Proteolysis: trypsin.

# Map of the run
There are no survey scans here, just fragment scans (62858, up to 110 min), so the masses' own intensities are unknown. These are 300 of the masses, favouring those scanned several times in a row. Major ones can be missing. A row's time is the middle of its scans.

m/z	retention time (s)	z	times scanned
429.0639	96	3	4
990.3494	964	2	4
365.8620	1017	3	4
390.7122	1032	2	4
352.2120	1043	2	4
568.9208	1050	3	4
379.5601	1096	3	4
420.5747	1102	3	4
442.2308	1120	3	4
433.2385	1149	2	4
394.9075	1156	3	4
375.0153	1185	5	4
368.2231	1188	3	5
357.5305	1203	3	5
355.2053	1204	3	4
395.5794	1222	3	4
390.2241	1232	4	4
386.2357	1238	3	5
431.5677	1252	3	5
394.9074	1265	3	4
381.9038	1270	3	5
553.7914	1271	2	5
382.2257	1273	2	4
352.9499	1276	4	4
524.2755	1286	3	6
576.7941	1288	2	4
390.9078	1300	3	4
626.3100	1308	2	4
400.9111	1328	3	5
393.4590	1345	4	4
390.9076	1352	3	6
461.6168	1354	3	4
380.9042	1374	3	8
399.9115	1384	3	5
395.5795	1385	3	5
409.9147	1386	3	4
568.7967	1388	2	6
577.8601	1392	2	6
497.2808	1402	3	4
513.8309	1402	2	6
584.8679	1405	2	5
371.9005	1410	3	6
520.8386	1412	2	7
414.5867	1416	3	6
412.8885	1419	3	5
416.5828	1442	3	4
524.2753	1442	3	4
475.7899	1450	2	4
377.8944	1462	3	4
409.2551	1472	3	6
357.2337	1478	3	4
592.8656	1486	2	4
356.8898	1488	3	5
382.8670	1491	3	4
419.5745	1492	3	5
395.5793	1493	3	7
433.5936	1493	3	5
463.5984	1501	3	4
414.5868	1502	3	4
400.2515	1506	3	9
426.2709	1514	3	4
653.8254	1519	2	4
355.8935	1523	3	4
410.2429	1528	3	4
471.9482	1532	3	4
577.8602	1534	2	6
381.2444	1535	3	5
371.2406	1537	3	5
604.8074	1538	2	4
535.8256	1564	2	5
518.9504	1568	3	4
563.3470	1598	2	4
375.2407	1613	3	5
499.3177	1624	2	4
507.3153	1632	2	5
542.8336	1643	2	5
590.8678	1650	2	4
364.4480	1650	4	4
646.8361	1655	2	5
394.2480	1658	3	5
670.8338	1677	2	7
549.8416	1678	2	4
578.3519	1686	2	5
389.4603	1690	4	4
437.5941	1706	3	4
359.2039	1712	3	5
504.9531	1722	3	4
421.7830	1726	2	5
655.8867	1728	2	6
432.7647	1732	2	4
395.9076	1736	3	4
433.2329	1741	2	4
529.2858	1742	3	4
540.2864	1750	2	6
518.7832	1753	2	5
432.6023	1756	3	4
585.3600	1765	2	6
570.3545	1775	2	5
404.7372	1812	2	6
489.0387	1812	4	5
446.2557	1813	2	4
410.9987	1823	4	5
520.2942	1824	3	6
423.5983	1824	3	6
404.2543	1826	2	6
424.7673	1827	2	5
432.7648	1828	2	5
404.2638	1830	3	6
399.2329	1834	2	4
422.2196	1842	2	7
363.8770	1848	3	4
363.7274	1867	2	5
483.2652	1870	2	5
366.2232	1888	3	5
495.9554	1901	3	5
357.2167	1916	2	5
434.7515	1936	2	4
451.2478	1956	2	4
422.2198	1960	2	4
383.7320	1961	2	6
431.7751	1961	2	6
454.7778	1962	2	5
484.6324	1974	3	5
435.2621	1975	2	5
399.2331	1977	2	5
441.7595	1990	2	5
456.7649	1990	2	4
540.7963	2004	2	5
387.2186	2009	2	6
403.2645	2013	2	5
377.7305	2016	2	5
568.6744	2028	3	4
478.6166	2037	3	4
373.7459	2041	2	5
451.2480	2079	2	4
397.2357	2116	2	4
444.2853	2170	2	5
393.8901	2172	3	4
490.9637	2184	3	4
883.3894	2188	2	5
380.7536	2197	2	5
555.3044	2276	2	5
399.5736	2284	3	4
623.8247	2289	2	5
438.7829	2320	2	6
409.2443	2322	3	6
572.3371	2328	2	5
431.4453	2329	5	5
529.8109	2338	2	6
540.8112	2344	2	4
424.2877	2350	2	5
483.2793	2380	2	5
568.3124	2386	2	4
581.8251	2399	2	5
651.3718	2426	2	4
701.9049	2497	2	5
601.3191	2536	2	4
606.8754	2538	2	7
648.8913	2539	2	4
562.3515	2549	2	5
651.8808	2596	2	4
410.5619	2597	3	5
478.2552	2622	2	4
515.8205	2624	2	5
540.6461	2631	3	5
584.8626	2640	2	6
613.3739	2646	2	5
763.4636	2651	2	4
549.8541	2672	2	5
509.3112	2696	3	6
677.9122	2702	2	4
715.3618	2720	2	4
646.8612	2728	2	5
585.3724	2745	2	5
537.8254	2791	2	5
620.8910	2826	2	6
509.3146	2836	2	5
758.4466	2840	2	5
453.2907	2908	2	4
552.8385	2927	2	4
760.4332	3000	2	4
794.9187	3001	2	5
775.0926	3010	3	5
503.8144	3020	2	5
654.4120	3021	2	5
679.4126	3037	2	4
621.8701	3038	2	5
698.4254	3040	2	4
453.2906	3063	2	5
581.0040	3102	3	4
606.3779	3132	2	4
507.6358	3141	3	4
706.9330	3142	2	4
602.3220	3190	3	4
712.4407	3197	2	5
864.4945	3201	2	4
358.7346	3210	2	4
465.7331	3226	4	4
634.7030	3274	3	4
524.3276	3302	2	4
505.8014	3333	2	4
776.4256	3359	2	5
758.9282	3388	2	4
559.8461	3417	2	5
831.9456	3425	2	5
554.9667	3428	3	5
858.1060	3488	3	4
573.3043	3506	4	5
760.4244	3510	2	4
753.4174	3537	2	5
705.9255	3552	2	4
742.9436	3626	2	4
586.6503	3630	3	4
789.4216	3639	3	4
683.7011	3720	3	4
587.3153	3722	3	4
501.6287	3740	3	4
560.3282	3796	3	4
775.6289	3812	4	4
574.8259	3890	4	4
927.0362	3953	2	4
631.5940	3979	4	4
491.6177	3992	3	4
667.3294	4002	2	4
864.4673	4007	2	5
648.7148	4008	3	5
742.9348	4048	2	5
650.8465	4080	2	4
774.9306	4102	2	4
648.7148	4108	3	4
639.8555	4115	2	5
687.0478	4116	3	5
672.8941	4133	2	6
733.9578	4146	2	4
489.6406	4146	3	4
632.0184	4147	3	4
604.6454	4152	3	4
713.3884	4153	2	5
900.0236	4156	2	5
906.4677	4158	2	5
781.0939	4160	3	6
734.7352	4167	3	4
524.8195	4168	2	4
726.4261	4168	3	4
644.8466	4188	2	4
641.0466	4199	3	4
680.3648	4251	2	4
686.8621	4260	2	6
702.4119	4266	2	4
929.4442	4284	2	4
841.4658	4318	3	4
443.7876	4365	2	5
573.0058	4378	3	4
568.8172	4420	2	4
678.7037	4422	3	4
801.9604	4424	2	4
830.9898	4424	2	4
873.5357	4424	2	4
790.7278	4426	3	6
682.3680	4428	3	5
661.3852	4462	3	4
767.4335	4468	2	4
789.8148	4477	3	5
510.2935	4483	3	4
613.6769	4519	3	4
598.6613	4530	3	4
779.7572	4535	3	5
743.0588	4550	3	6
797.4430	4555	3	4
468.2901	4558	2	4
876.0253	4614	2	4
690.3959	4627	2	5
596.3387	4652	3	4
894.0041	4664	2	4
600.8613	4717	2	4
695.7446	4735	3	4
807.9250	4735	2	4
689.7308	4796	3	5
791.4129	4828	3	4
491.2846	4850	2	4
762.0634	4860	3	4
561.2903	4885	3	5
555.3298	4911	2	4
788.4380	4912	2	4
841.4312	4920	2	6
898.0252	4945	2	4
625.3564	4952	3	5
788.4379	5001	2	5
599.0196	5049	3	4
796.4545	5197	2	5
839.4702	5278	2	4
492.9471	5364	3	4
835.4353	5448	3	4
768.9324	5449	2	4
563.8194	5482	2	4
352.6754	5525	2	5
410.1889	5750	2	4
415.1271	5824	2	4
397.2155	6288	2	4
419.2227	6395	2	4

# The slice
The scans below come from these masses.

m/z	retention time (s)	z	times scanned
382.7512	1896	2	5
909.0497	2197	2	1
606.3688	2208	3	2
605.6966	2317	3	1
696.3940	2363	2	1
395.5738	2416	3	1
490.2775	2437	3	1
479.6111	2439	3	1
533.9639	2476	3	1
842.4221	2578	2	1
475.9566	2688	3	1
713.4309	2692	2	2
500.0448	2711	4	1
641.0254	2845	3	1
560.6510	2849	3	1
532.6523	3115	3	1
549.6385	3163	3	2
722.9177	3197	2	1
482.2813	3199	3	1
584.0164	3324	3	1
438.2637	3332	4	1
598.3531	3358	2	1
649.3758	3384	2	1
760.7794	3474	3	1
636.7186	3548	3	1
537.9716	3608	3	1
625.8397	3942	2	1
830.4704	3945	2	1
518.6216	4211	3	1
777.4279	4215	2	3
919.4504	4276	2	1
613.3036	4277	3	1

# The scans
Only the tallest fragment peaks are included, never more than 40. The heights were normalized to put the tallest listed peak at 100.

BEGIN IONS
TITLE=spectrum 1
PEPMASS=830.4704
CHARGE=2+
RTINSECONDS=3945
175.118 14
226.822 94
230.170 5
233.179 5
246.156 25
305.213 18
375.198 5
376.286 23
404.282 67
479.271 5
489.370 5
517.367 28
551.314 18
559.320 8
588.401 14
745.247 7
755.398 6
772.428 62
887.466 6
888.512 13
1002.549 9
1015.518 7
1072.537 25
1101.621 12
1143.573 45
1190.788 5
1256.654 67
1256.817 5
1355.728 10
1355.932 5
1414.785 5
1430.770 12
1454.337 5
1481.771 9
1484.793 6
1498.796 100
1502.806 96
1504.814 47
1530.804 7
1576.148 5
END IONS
Interpreted peaks: 175.118 (y1 +R), 246.156 (y2 +A), 375.198 (y3 +E), 559.320 (y5 +LA), 772.428 (y7 +NV), 1015.518 (y10 +GAN(+0.98)), 1072.537 (y11 +G), 1143.573 (y12 +A), 1256.654 (y13 +I), 404.282 (b1 +(+304.21)-V), 517.367 (b2 +I), 588.401 (b3 +A), 888.512 (b7), 1002.549 (b8 +N), 1101.621 (b9 +V), 1414.785 (b12 +LAE), 755.398 (y7-NH3), 376.286 (a1), 489.370 (a2), 305.213 (cleaved tag)
Candidate: (+304.21)-VIAGGAN(+0.98)NVLAEAR - 0.99

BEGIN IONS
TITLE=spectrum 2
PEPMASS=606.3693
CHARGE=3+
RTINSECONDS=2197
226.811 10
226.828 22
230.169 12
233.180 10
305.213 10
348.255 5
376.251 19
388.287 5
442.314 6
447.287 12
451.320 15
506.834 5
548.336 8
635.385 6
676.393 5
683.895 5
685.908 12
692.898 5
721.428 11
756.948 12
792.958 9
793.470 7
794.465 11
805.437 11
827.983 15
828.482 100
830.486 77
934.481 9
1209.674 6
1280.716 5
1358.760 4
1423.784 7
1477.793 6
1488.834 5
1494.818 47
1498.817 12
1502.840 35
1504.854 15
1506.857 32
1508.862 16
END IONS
Interpreted peaks: 451.320 (y1 +K(+304.21)), 442.314 (y2++ +K(+304.21)), 506.834 (y3++ +E), 635.385 (y5++ +QE), 685.908 (y6++ +T), 721.428 (y7++ +A), 376.251 (b1 +(+304.21)-A), 447.287 (b2 +A), 548.336 (b3 +T), 676.393 (b4 +Q), 805.437 (b5 +E), 934.481 (b6 +E), 683.895 (b7++ +K(+304.21)), 348.255 (a1), 305.213 (cleaved tag)
Candidate: (+304.21)-AATQEEK(+304.21)K(+304.21) - 0.99

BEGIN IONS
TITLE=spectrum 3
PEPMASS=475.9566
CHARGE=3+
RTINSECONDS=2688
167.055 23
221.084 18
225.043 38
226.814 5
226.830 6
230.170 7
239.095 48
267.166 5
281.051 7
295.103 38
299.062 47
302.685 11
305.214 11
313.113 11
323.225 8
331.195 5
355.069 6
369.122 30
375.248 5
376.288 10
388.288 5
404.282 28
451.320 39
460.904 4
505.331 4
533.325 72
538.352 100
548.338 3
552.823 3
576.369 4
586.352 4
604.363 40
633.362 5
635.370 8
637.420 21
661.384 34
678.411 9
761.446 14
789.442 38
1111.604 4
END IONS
Interpreted peaks: 451.320 (y1 +K(+304.21)), 538.352 (y2 +S), 637.420 (y3 +V), 404.282 (b1 +(+304.21)-V), 533.325 (b2 +E), 604.363 (b3 +A), 661.384 (b4 +G), 789.442 (b5 +Q), 586.352 (b3-H2O), 376.288 (a1), 505.331 (a2), 576.369 (a3), 761.446 (a5), 305.214 (cleaved tag)
Candidate: (+304.21)-VEAGQVSK(+304.21) - 0.99

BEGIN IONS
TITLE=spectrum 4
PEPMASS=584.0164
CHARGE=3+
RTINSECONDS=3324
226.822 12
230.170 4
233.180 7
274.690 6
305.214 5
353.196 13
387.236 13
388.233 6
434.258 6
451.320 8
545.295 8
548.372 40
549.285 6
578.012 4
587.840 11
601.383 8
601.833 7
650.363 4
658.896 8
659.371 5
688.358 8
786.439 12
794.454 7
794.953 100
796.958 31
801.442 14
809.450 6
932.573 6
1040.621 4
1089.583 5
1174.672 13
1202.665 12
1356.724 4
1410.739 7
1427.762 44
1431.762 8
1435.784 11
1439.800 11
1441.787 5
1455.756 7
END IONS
Interpreted peaks: 451.320 (y1 +K(+304.21)), 548.372 (y2 +P), 274.690 (y2++), 932.573 (y6), 601.383 (y8++ +RL), 658.896 (y9++ +D), 434.258 (b1 +(+304.21)-E), 549.285 (b2 +D), 353.196 (b3++ +R), 1089.583 (b7), 545.295 (b7++), 1202.665 (b8 +L), 601.833 (b8++), 650.363 (b9++ +P), 688.358 (b3-NH3), 801.442 (b4-NH3), 1174.672 (a8), 578.012 (parent-H2O+++), 305.214 (cleaved tag)
Candidate: (+304.21)-EDRLPSSLPK(+304.21) - 0.99

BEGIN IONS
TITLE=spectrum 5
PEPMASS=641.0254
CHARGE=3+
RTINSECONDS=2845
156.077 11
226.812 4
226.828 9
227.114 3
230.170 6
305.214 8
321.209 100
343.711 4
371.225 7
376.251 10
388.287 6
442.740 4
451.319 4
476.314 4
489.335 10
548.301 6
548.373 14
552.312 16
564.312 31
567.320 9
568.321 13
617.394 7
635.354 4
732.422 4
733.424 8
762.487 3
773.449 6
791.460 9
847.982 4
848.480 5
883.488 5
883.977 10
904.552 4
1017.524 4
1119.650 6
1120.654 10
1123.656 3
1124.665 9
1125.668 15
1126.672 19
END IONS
Interpreted peaks: 156.077 (y1 +H), 227.114 (y2 +A), 1017.524 (y6), 376.251 (b1 +(+304.21)-A), 489.335 (b2 +L), 617.394 (b3 +Q), 791.460 (b5 +SS), 847.982 (b10++), 773.449 (b5-H2O), 635.354 (parent-NH3+++), 305.214 (cleaved tag), 848.480 (b10++ isotope)
Candidate: (+304.21)-ALQSSINEDK(+304.21)AH - 0.99

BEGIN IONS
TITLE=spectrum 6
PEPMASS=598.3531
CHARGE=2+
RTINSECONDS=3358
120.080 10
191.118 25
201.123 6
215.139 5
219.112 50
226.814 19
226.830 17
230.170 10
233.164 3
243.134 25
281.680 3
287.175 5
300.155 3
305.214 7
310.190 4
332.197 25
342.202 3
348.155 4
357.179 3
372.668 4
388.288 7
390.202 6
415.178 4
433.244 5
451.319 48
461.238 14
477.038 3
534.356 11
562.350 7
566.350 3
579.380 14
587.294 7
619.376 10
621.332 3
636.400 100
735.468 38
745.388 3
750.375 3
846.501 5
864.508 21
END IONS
Interpreted peaks: 451.319 (y1 +K(+304.21)), 579.380 (y2 +Q), 636.400 (y3 +G), 735.468 (y4 +V), 864.508 (y5 +E), 219.112 (b2 +AF), 332.197 (b3 +I), 461.238 (b4 +E), 745.388 (b7 +VGQ), 562.350 (y2-NH3), 619.376 (y3-NH3), 846.501 (y5-H2O), 191.118 (a2), 433.244 (a4), 215.139 (internal-IE-CO), 243.134 (internal-IE), 342.202 (internal-IEV), 390.202 (internal-FIE), 120.080 (immonium F), 305.214 (cleaved tag)
Candidate: AFIEVGQK(+304.21) - 0.99

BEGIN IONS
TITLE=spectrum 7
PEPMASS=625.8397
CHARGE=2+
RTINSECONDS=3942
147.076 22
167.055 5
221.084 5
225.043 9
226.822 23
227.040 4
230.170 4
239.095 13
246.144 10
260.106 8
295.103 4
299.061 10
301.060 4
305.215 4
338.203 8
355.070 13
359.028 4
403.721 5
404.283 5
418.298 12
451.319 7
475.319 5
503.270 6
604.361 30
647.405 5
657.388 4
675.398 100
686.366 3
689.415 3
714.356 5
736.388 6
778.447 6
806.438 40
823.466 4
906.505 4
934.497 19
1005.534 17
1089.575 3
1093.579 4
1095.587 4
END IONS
Interpreted peaks: 147.076 (y1 +Q), 246.144 (y2 +V), 418.298 (b1 +(+304.21)-L), 475.319 (b2 +G), 604.361 (b3 +E), 675.398 (b4 +A), 806.438 (b5 +M), 934.497 (b6 +Q), 1005.534 (b7 +A), 657.388 (b4-H2O), 647.405 (a4), 778.447 (a5), 906.505 (a6), 260.106 (internal-MQ), 305.215 (cleaved tag)
Candidate: (+304.21)-LGEAMQAVQ - 0.99

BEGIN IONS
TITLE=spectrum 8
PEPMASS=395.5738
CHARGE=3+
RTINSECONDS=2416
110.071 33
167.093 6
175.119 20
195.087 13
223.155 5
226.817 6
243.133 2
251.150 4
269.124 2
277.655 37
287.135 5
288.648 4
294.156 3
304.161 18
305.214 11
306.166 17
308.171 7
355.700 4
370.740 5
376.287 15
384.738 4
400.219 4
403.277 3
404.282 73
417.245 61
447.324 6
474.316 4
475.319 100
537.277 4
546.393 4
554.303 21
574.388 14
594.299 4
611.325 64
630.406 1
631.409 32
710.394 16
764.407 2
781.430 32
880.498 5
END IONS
Interpreted peaks: 175.119 (y1 +R), 304.161 (y2 +E), 417.245 (y3 +I), 554.303 (y4 +H), 277.655 (y4++), 611.325 (y5 +G), 306.166 (y5++), 710.394 (y6 +V), 355.700 (y6++), 781.430 (y7 +A), 404.282 (b1 +(+304.21)-V), 475.319 (b2 +A), 574.388 (b3 +V), 631.409 (b4 +G), 384.738 (b5++ +H), 287.135 (y2-NH3), 400.219 (y3-NH3), 537.277 (y4-NH3), 594.299 (y5-NH3), 764.407 (y7-NH3), 376.287 (a1), 447.324 (a2), 546.393 (a3), 167.093 (internal-GH-CO), 195.087 (internal-GH), 223.155 (internal-HI-CO), 243.133 (internal-IE), 251.150 (internal-HI), 294.156 (internal-VGH), 308.171 (internal-GHI), 110.071 (immonium H), 305.214 (cleaved tag)
Candidate: (+304.21)-VAVGHIER - 0.99

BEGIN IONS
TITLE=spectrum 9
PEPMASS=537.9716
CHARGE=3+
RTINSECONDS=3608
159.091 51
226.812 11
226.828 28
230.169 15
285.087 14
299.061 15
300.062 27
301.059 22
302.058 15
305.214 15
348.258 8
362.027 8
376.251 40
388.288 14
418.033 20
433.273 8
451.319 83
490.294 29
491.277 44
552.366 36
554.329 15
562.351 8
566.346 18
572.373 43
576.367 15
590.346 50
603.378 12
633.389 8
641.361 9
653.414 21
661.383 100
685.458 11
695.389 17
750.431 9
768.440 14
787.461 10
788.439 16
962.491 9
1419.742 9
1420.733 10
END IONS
Interpreted peaks: -
Candidate: unknown

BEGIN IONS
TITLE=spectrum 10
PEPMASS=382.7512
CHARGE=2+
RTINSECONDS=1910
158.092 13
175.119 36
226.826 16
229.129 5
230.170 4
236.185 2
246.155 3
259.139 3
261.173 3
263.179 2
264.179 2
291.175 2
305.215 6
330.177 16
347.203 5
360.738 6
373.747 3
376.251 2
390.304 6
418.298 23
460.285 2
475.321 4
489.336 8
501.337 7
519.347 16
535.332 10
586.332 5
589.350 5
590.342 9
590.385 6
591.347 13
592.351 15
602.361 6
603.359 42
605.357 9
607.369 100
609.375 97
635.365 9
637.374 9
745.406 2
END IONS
Interpreted peaks: -
Candidate: unassigned

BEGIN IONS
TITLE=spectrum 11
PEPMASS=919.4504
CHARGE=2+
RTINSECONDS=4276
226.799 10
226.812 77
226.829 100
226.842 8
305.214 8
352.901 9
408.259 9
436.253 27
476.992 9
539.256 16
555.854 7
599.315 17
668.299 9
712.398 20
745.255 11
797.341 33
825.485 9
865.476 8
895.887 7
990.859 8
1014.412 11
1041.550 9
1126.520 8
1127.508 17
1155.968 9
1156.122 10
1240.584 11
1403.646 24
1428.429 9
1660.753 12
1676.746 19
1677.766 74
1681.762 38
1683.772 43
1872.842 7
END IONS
Interpreted peaks: 539.256 (y4), 668.299 (y5 +E), 797.341 (y6 +E), 436.253 (b1 +(+304.21)-M), 599.315 (b2 +Y), 712.398 (b3 +I), 825.485 (b4 +L), 1041.550 (b6 +TD), 408.259 (a1), 305.214 (cleaved tag)
Candidate: (+304.21)-MYILTDEENSYR - 0.99

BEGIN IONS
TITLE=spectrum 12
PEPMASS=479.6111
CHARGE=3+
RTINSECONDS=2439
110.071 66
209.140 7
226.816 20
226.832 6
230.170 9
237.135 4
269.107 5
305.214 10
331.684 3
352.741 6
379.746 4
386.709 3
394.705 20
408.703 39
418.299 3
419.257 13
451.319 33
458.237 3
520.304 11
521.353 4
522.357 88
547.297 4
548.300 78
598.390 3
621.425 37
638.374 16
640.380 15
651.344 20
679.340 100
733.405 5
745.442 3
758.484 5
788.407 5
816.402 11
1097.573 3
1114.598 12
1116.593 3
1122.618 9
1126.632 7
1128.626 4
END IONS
Interpreted peaks: 451.319 (y1 +K(+304.21)), 522.357 (y2 +A), 621.425 (y3 +V), 758.484 (y4 +H), 379.746 (y4++), 419.257 (b1 +(+304.21)-N), 548.300 (b2 +E), 679.340 (b3 +M), 816.402 (b4 +H), 408.703 (b4++), 458.237 (b5++ +V), 520.304 (a2), 651.344 (a3), 788.407 (a4), 209.140 (internal-HV-CO), 237.135 (internal-HV), 269.107 (internal-MH), 110.071 (immonium H), 305.214 (cleaved tag)
Candidate: (+304.21)-NEMHVAK(+304.21) - 0.99

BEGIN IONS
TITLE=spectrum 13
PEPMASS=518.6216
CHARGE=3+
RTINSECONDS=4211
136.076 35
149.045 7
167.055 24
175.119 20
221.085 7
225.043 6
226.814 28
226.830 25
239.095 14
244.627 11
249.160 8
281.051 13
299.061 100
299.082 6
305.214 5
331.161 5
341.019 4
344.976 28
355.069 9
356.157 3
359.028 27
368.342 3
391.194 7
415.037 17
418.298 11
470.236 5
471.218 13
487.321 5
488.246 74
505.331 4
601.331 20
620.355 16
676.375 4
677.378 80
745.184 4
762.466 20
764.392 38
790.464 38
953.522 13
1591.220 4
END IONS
Interpreted peaks: 175.119 (y1 +R), 391.194 (y3 +TD), 488.246 (y4 +P), 244.627 (y4++), 601.331 (y5 +L), 764.392 (y6 +Y), 418.298 (b1 +(+304.21)-L), 505.331 (b2 +S), 620.355 (b3 +D), 677.378 (b4 +G), 790.464 (b5 +I), 953.522 (b6 +Y), 470.236 (y4-H2O), 471.218 (y4-NH3), 487.321 (b2-H2O), 762.466 (a5), 136.076 (immonium Y), 305.214 (cleaved tag)
Candidate: (+304.21)-LSDGIYLPTDR - 0.99

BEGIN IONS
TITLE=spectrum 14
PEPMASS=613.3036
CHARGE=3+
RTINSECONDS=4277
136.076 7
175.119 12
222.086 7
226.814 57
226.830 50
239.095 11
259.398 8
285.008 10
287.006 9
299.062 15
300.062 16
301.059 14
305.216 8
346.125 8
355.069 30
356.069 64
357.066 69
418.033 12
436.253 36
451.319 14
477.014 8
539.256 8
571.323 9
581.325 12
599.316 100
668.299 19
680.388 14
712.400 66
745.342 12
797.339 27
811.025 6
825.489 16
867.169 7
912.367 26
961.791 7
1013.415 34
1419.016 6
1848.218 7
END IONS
Same neutral mass as scan 11, in a different charge state and at about the same time. The peaks in common include scan 11's b1, b2, b3, b4, y4, y5 and y6.
Interpreted peaks: 175.119 (y1 +R), 539.256 (y4 +NSY), 668.299 (y5 +E), 797.339 (y6 +E), 912.367 (y7 +D), 1013.415 (y8 +T), 436.253 (b1 +(+304.21)-M), 599.316 (b2 +Y), 712.400 (b3 +I), 825.489 (b4 +L), 571.323 (a2), 346.125 (internal-TDE), 136.076 (immonium Y), 305.216 (cleaved tag)
Candidate: (+304.21)-MYILTDEENSYR - 0.99

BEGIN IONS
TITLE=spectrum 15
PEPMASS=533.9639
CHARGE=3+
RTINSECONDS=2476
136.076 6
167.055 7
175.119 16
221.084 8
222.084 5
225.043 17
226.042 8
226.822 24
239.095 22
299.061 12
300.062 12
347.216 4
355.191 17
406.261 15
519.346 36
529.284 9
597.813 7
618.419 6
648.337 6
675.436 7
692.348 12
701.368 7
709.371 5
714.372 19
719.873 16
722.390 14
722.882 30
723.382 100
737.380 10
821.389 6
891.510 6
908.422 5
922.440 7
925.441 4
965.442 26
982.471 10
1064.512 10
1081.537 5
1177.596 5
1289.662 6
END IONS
Interpreted peaks: 175.119 (y1 +R), 709.371 (y5), 355.191 (y5++), 925.441 (y7 +SE), 982.471 (y8 +G), 1081.537 (y9 +V), 597.813 (y10++ +L), 406.261 (b1 +(+304.21)-T), 519.346 (b2 +L), 618.419 (b3 +V), 675.436 (b4 +G), 891.510 (b6 +SE), 529.284 (y4-NH3), 692.348 (y5-NH3), 821.389 (y6-NH3), 908.422 (y7-NH3), 965.442 (y8-NH3), 1064.512 (y9-NH3), 1177.596 (y10-NH3), 136.076 (immonium Y)
Candidate: (+304.21)-TLVGSEYNTRR - 0.99

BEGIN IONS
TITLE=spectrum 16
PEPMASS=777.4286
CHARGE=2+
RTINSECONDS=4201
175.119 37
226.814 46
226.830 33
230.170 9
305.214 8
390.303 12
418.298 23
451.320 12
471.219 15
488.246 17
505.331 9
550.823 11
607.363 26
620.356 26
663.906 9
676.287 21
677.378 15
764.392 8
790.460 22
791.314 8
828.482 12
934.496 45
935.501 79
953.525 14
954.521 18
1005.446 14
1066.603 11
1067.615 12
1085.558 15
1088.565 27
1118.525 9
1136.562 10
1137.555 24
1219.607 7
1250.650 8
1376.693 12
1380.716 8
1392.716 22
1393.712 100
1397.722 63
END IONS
Same neutral mass as scan 13, in a different charge state and at about the same time. Shared peaks include scan 13's b2, b3, b4, b5, b6, y1, y4 and y6.
Interpreted peaks: 175.119 (y1 +R), 488.246 (y4 +PTD), 764.392 (y6 +YL), 934.496 (y8 +GI), 1136.562 (y10 +SD), 418.298 (b1 +(+304.21)-L), 505.331 (b2 +S), 620.356 (b3 +D), 677.378 (b4 +G), 790.460 (b5 +I), 953.525 (b6 +Y), 1066.603 (b7 +L), 471.219 (y4-NH3), 390.303 (a1), 305.214 (cleaved tag), 1067.615 (b7 isotope)
Candidate: (+304.21)-LSDGIYLPTDR - 0.99
Further peaks fit a co-eluting peptide: (+304.21)-IRVPENSLITLDEENER (3+, m/z 777.75): 676.287 (y5), 791.314 (y6), 1005.446 (y8), 1118.525 (y9)

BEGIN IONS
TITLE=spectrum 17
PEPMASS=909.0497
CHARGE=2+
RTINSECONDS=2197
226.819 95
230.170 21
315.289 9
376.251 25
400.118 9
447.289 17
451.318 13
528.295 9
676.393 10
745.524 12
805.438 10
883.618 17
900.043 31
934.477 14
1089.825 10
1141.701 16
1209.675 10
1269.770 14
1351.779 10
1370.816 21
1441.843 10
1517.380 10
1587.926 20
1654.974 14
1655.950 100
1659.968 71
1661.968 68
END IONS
The same neutral mass as scan 2, in a different charge state and at about the same time. The peaks in common include scan 2's b1, b2, b4, b5, b6 and y1.
Interpreted peaks: 451.318 (y1 +K(+304.21)), 883.618 (y2 +K(+304.21)), 1141.701 (y4 +EE), 1269.770 (y5 +Q), 1370.816 (y6 +T), 1441.843 (y7 +A), 376.251 (b1 +(+304.21)-A), 447.289 (b2 +A), 676.393 (b4 +TQ), 805.438 (b5 +E), 934.477 (b6 +E), 900.043 (parent-H2O++)
Candidate: (+304.21)-AATQEEK(+304.21)K(+304.21) - 0.99

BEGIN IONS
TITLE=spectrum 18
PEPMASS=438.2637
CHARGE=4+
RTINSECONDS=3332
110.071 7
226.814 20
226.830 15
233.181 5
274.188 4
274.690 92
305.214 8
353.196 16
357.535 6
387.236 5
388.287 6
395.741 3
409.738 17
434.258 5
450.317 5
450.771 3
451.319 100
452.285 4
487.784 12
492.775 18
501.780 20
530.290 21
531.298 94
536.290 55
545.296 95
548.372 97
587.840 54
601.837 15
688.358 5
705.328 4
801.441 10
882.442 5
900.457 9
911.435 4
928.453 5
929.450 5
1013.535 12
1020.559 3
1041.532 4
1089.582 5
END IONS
The same neutral mass as scan 4, in a different charge state and at about the same time. Shared peaks include that scan's b1, b3++, b7, b7++, b8++, y1, y2 and y2++.
Interpreted peaks: 451.319 (y1 +K(+304.21)), 548.372 (y2 +P), 274.690 (y2++), 434.258 (b1 +(+304.21)-E), 353.196 (b3++ +DR), 409.738 (b4++ +L), 501.780 (b6++ +PS), 1089.582 (b7 +S), 545.296 (b7++), 601.837 (b8++ +L), 688.358 (b3-NH3), 801.441 (b4-NH3), 492.775 (b6-H2O++), 536.290 (b7-H2O++), 305.214 (cleaved tag)
Candidate: (+304.21)-EDRLPSSLPK(+304.21) - 0.99

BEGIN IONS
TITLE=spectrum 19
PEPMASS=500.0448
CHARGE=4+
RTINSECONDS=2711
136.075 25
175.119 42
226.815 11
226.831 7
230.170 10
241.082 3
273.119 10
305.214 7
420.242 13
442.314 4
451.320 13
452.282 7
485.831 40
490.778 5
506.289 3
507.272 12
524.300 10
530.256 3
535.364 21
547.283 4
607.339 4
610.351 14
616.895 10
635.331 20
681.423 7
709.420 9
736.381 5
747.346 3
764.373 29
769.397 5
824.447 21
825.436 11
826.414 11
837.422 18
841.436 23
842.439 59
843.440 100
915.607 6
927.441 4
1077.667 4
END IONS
Interpreted peaks: 451.320 (y1 +K(+304.21)), 442.314 (y2++ +K(+304.21)), 485.831 (y3++ +S), 535.364 (y4++ +V), 616.895 (y5++ +Y), 681.423 (y6++ +E), 420.242 (b1 +(+304.21)-D), 507.272 (b2 +S), 635.331 (b3 +Q), 764.373 (b4 +E), 927.441 (b5 +Y), 747.346 (b4-NH3), 607.339 (a3), 736.381 (a4), 136.075 (immonium Y), 305.214 (cleaved tag)
Candidate: (+304.21)-DSQEYVSK(+304.21)K(+304.21) as its M+1 isotope - 0.99

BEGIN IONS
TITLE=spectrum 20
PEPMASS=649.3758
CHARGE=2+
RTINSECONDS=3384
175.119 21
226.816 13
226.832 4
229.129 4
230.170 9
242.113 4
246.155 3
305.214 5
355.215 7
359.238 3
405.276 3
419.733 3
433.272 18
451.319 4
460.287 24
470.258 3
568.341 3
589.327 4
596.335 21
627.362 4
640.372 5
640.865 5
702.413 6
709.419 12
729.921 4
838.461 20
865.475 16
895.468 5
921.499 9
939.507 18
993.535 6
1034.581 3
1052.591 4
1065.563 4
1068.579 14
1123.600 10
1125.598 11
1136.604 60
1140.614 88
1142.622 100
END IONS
Interpreted peaks: 175.119 (y1 +R), 246.155 (y2 +A), 359.238 (y3 +I), 460.287 (y4 +T), 589.327 (y5 +E), 702.413 (y6 +I), 865.475 (y7 +Y), 433.272 (b1 +(+304.21)-Q), 596.335 (b2 +Y), 709.419 (b3 +I), 838.461 (b4 +E), 939.507 (b5 +T), 1052.591 (b6 +I), 229.129 (y2-NH3), 921.499 (b5-H2O), 1034.581 (b6-H2O), 405.276 (a1), 568.341 (a2), 640.372 (parent-H2O++), 640.865 (parent-NH3++), 305.214 (cleaved tag)
Candidate: (+304.21)-QYIETIAR - 0.99

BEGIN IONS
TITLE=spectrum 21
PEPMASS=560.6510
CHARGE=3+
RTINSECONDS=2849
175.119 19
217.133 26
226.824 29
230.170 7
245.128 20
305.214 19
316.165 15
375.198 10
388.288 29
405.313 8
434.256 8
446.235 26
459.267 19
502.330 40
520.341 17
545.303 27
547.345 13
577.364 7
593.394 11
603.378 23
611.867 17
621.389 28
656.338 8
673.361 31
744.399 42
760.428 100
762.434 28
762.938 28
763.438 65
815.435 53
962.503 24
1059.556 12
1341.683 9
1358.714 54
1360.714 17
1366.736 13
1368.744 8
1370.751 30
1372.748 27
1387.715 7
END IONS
Interpreted peaks: 175.119 (y1 +R), 375.198 (y3 +AE), 446.235 (y4 +A), 545.303 (y5 +V), 673.361 (y6 +Q), 744.399 (y7 +A), 815.435 (y8 +A), 962.503 (y9 +F), 1059.556 (y10 +P), 520.341 (b2 +K(+304.21)S), 621.389 (b3 +T), 656.338 (y6-NH3), 502.330 (b2-H2O), 603.378 (b3-H2O), 405.313 (a1), 593.394 (a3), 316.165 (internal-PFA), 305.214 (cleaved tag)
Candidate: K(+304.21)STPFAAQVAAER - 0.70; else (+304.21)-KSTPFAAQVAAER - 0.25

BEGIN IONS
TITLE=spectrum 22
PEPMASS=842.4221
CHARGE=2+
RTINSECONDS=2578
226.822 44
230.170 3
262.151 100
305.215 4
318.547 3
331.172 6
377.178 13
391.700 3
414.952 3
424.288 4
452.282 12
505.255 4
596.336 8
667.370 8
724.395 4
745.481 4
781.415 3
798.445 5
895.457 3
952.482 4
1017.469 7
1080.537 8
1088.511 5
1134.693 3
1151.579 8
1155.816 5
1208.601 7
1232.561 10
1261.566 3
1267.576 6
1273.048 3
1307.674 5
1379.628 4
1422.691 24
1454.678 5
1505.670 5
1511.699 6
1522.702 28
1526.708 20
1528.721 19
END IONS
Interpreted peaks: 262.151 (y2 +SR), 377.178 (y3 +N(+0.98)), 1017.469 (y13), 1088.511 (y14 +A), 1232.561 (y16 +GS), 452.282 (b1 +(+304.21)-F), 596.336 (b3 +GS), 667.370 (b4 +A), 724.395 (b5 +G), 781.415 (b6 +G), 895.457 (b8 +GG), 952.482 (b9 +G), 1080.537 (b11 +GA), 1151.579 (b12 +A), 1208.601 (b13 +G), 1307.674 (b14 +V), 1422.691 (b15 +N(+0.98)), 424.288 (a1), 305.215 (cleaved tag)
Candidate: (+304.21)-FGSAGGGGGGAAGVN(+0.98)SR - 0.99

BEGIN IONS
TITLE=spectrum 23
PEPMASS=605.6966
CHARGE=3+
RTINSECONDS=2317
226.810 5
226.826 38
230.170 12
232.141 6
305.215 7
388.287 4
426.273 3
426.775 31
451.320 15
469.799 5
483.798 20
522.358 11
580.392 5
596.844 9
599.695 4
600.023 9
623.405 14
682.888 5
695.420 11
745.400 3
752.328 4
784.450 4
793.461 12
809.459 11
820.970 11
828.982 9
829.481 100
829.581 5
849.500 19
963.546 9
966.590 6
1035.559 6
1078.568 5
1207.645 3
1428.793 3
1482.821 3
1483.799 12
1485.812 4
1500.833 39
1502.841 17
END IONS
Interpreted peaks: 451.320 (y1 +K(+304.21)), 522.358 (y2 +A), 623.405 (y3 +T), 849.500 (y5 +PE), 963.546 (y6 +N), 1078.568 (y7 +D), 426.775 (b2++ +(+304.21)-K(+304.21)D), 966.590 (b3 +N), 483.798 (b3++), 596.844 (b5++ +PE), 682.888 (b7++ +TA), 599.695 (parent-H2O+++), 600.023 (parent-NH3+++), 305.215 (cleaved tag)
Candidate: (+304.21)-K(+304.21)DNPETAK(+304.21) - 0.99

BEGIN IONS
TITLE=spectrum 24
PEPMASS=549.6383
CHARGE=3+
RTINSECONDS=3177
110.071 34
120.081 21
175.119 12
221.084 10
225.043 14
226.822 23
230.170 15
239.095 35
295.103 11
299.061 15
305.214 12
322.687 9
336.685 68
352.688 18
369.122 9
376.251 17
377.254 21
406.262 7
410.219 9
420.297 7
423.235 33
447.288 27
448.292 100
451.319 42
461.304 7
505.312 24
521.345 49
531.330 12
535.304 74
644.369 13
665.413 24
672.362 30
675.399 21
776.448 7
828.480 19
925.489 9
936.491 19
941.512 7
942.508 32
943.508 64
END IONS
Interpreted peaks: 451.319 (y1 +K(+304.21)), 665.413 (y3 +DV), 828.480 (y4 +Y), 406.262 (b1 +(+304.21)-T), 535.304 (b2 +E), 672.362 (b3 +H), 336.685 (b3++), 410.219 (b4++ +F), 644.369 (a3), 110.071 (immonium H), 120.081 (immonium F), 305.214 (cleaved tag)
Candidate: (+304.21)-TEHFYDVK(+304.21) - 0.99

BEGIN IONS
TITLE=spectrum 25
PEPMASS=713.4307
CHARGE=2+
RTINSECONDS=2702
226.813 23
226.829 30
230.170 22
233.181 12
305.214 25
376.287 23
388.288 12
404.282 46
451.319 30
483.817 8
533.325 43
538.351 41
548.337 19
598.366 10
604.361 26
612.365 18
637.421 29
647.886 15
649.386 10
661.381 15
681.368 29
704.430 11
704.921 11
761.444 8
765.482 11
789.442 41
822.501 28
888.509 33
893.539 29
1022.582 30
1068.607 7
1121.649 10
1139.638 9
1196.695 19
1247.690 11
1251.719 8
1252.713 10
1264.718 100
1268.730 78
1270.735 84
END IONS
The same neutral mass as scan 3, in a different charge state and at about the same time. The peaks in common include that scan's b1, b2, b3, b4, b5, y1, y2 and y3.
Interpreted peaks: 451.319 (y1 +K(+304.21)), 538.351 (y2 +S), 637.421 (y3 +V), 765.482 (y4 +Q), 822.501 (y5 +G), 893.539 (y6 +A), 1022.582 (y7 +E), 404.282 (b1 +(+304.21)-V), 533.325 (b2 +E), 604.361 (b3 +A), 661.381 (b4 +G), 789.442 (b5 +Q), 888.509 (b6 +V), 376.287 (a1), 761.444 (a5), 704.430 (parent-H2O++), 704.921 (parent-NH3++), 305.214 (cleaved tag)
Candidate: (+304.21)-VEAGQVSK(+304.21) - 0.99

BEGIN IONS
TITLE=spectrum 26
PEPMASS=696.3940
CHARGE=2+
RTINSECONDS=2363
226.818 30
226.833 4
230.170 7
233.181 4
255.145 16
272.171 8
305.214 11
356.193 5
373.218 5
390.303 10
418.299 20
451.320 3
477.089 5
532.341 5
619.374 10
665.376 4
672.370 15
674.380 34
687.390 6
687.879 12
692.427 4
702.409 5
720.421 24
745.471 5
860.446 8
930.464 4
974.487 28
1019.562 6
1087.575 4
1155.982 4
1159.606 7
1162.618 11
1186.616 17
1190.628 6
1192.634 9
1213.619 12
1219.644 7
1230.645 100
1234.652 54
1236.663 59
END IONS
Interpreted peaks: 272.171 (y2 +PR), 373.218 (y3 +T), 672.370 (y6 +PTT), 860.446 (y8 +ST), 974.487 (y9 +N), 418.299 (b1 +(+304.21)-I), 532.341 (b2 +N), 619.374 (b3 +S), 720.421 (b4 +T), 1019.562 (b7 +PTT), 255.145 (y2-NH3), 356.193 (y3-NH3), 702.409 (b4-H2O), 390.303 (a1), 692.427 (a4), 687.390 (parent-H2O++), 687.879 (parent-NH3++), 305.214 (cleaved tag)
Candidate: (+304.21)-INSTPTTTPR - 0.99

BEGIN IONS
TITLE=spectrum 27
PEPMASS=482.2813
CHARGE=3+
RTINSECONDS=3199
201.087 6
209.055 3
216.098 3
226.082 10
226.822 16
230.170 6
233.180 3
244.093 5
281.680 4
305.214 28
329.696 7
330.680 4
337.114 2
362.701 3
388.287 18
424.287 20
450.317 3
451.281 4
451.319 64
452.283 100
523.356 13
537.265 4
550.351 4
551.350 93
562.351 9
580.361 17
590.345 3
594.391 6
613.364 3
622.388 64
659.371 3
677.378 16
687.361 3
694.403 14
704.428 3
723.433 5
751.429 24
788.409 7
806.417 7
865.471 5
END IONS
Interpreted peaks: 451.319 (y1 +K(+304.21)), 580.361 (y2 +E), 694.403 (y3 +N), 452.283 (b1 +(+304.21)-F), 551.350 (b2 +V), 622.388 (b3 +A), 751.429 (b4 +E), 865.471 (b5 +N), 562.351 (y2-H2O), 281.680 (y2-H2O++), 677.378 (y3-NH3), 806.417 (y4-NH3), 424.287 (a1), 523.356 (a2), 594.391 (a3), 723.433 (a4), 201.087 (internal-AE), 216.098 (internal-EN-CO), 226.082 (internal-EN-H2O), 244.093 (internal-EN), 305.214 (cleaved tag)
Candidate: (+304.21)-FVAENEK(+304.21) - 0.99

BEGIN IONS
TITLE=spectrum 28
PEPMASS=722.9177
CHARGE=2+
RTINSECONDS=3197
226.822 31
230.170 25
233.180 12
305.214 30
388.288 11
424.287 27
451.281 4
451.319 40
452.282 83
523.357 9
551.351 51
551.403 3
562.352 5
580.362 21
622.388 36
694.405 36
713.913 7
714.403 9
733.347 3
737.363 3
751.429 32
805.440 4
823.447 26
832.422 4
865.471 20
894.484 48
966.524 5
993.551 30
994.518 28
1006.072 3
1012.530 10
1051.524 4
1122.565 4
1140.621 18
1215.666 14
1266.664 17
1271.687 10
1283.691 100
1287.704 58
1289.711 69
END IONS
The same neutral mass as scan 27, at another charge and at about the same time. Shared peaks include that scan's b1, b2, b3, b4, b5, y1, y2 and y3.
Interpreted peaks: 451.319 (y1 +K(+304.21)), 580.362 (y2 +E), 694.405 (y3 +N), 823.447 (y4 +E), 894.484 (y5 +A), 993.551 (y6 +V), 452.282 (b1 +(+304.21)-F), 551.351 (b2 +V), 622.388 (b3 +A), 751.429 (b4 +E), 865.471 (b5 +N), 994.518 (b6 +E), 562.352 (y2-H2O), 805.440 (y4-H2O), 424.287 (a1), 523.357 (a2), 966.524 (a6), 713.913 (parent-H2O++), 714.403 (parent-NH3++), 305.214 (cleaved tag)
Candidate: (+304.21)-FVAENEK(+304.21) - 0.99

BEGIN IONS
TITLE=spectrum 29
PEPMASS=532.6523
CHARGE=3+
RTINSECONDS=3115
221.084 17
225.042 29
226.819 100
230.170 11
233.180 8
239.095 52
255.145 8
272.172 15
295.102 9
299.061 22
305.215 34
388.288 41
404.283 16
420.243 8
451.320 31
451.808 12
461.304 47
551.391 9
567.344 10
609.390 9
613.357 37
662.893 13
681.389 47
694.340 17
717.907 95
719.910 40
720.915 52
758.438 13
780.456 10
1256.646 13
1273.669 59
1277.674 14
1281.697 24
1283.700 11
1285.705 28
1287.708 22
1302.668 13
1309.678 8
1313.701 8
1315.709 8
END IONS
Interpreted peaks: 272.172 (y2 +PR), 451.808 (y5++ +VK(+304.21)V), 694.340 (b3 +(+304.21)-MEE), 613.357 (b5++ +VK(+304.21)), 662.893 (b6++ +V), 255.145 (y2-NH3), 305.215 (cleaved tag)
Candidate: (+304.21)-MEEVK(+304.21)VPR - 0.90

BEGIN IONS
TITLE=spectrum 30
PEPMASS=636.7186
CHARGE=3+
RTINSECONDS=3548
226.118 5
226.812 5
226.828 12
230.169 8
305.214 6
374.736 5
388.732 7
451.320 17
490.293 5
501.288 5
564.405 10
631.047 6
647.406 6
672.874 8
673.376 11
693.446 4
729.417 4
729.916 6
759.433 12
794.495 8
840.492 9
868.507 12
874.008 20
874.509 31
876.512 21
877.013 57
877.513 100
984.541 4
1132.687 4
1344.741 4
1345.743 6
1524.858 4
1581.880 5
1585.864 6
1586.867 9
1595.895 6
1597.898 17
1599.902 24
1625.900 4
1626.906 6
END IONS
Interpreted peaks: 451.320 (y1 +K(+304.21)), 564.405 (y2 +L), 693.446 (y3 +E), 794.495 (y4 +T), 1132.687 (y7 +PQL), 388.732 (b4++), 501.288 (b6++ +PQ), 1344.741 (b9 +LTE), 672.874 (b9++), 729.417 (b10++ +L), 759.433 (b4-NH3), 984.541 (b6-NH3), 631.047 (parent-NH3+++), 305.214 (cleaved tag), 673.376 (b9++ isotope), 729.916 (b10++ isotope), 1345.743 (b9 isotope)
Candidate: (+304.21)-SVREPQLTELK(+304.21) - 0.99

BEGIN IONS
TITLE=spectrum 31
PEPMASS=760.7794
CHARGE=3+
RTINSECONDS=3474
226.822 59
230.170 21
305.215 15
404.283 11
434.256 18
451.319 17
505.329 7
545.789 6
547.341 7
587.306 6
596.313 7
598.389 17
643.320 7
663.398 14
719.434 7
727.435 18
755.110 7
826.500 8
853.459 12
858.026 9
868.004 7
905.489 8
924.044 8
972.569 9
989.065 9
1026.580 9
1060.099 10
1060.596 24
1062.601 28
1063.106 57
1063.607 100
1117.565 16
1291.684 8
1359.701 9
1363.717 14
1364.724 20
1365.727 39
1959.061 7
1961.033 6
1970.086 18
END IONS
Interpreted peaks: 924.044 (y11++), 434.256 (b1 +(+304.21)-E), 547.341 (b2 +L), 905.489 (b6), 755.110 (parent-NH3+++), 305.215 (cleaved tag)
Candidate: (+304.21)-ELGATEVK(+304.21)K(+304.21)TEY - 0.90

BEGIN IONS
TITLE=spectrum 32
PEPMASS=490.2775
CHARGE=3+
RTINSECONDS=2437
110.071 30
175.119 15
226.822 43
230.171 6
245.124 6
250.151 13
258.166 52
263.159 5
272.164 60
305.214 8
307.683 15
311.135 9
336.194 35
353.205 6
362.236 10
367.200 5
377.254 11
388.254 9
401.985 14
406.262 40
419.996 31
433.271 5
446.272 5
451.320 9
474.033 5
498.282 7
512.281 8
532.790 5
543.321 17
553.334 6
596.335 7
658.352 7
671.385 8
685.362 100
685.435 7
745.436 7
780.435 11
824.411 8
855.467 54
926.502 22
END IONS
Interpreted peaks: 175.119 (y1 +R), 446.272 (y4 +AIS), 685.362 (y6 +E(-18.01)Q), 855.467 (y8 +GI), 926.502 (y9 +A), 406.262 (b1 +(+304.21)-T), 543.321 (b2 +H), 272.164 (b2++), 307.683 (b3++ +A), 671.385 (b4 +G), 336.194 (b4++), 512.281 (b7++ +IE(-18.01)Q), 245.124 (y2-NH3), 780.435 (y7-H2O), 263.159 (b2-H2O++), 311.135 (internal-E(-18.01)QA), 110.071 (immonium H), 305.214 (cleaved tag)
Candidate: (+304.21)-THAGIE(-18.01)QAISR - 0.90

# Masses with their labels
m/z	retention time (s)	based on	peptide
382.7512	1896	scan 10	unknown
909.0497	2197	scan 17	(+304.21)-AATQEEK(+304.21)K(+304.21)
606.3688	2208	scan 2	(+304.21)-AATQEEK(+304.21)K(+304.21)
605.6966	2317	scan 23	(+304.21)-K(+304.21)DNPETAK(+304.21)
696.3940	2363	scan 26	(+304.21)-INSTPTTTPR
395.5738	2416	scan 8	(+304.21)-VAVGHIER
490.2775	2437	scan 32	(+304.21)-THAGIE(-18.01)QAISR
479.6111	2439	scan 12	(+304.21)-NEMHVAK(+304.21)
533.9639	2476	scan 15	(+304.21)-TLVGSEYNTRR
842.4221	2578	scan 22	(+304.21)-FGSAGGGGGGAAGVN(+0.98)SR
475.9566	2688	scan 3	(+304.21)-VEAGQVSK(+304.21)
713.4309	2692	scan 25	(+304.21)-VEAGQVSK(+304.21)
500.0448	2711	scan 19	(+304.21)-DSQEYVSK(+304.21)K(+304.21) as its M+1 isotope
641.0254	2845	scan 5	(+304.21)-ALQSSINEDK(+304.21)AH
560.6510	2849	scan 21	K(+304.21)STPFAAQVAAER (site uncertain)
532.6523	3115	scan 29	(+304.21)-MEEVK(+304.21)VPR
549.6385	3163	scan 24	(+304.21)-TEHFYDVK(+304.21)
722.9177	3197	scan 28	(+304.21)-FVAENEK(+304.21)
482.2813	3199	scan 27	(+304.21)-FVAENEK(+304.21)
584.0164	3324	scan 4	(+304.21)-EDRLPSSLPK(+304.21)
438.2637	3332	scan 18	(+304.21)-EDRLPSSLPK(+304.21)
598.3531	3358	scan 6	AFIEVGQK(+304.21)
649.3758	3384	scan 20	(+304.21)-QYIETIAR
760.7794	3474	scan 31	(+304.21)-ELGATEVK(+304.21)K(+304.21)TEY
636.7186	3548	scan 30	(+304.21)-SVREPQLTELK(+304.21)
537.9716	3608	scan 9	unknown
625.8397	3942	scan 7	(+304.21)-LGEAMQAVQ
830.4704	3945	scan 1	(+304.21)-VIAGGAN(+0.98)NVLAEAR
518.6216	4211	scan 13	(+304.21)-LSDGIYLPTDR
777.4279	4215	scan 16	(+304.21)-LSDGIYLPTDR
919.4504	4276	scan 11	(+304.21)-MYILTDEENSYR
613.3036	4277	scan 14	(+304.21)-MYILTDEENSYR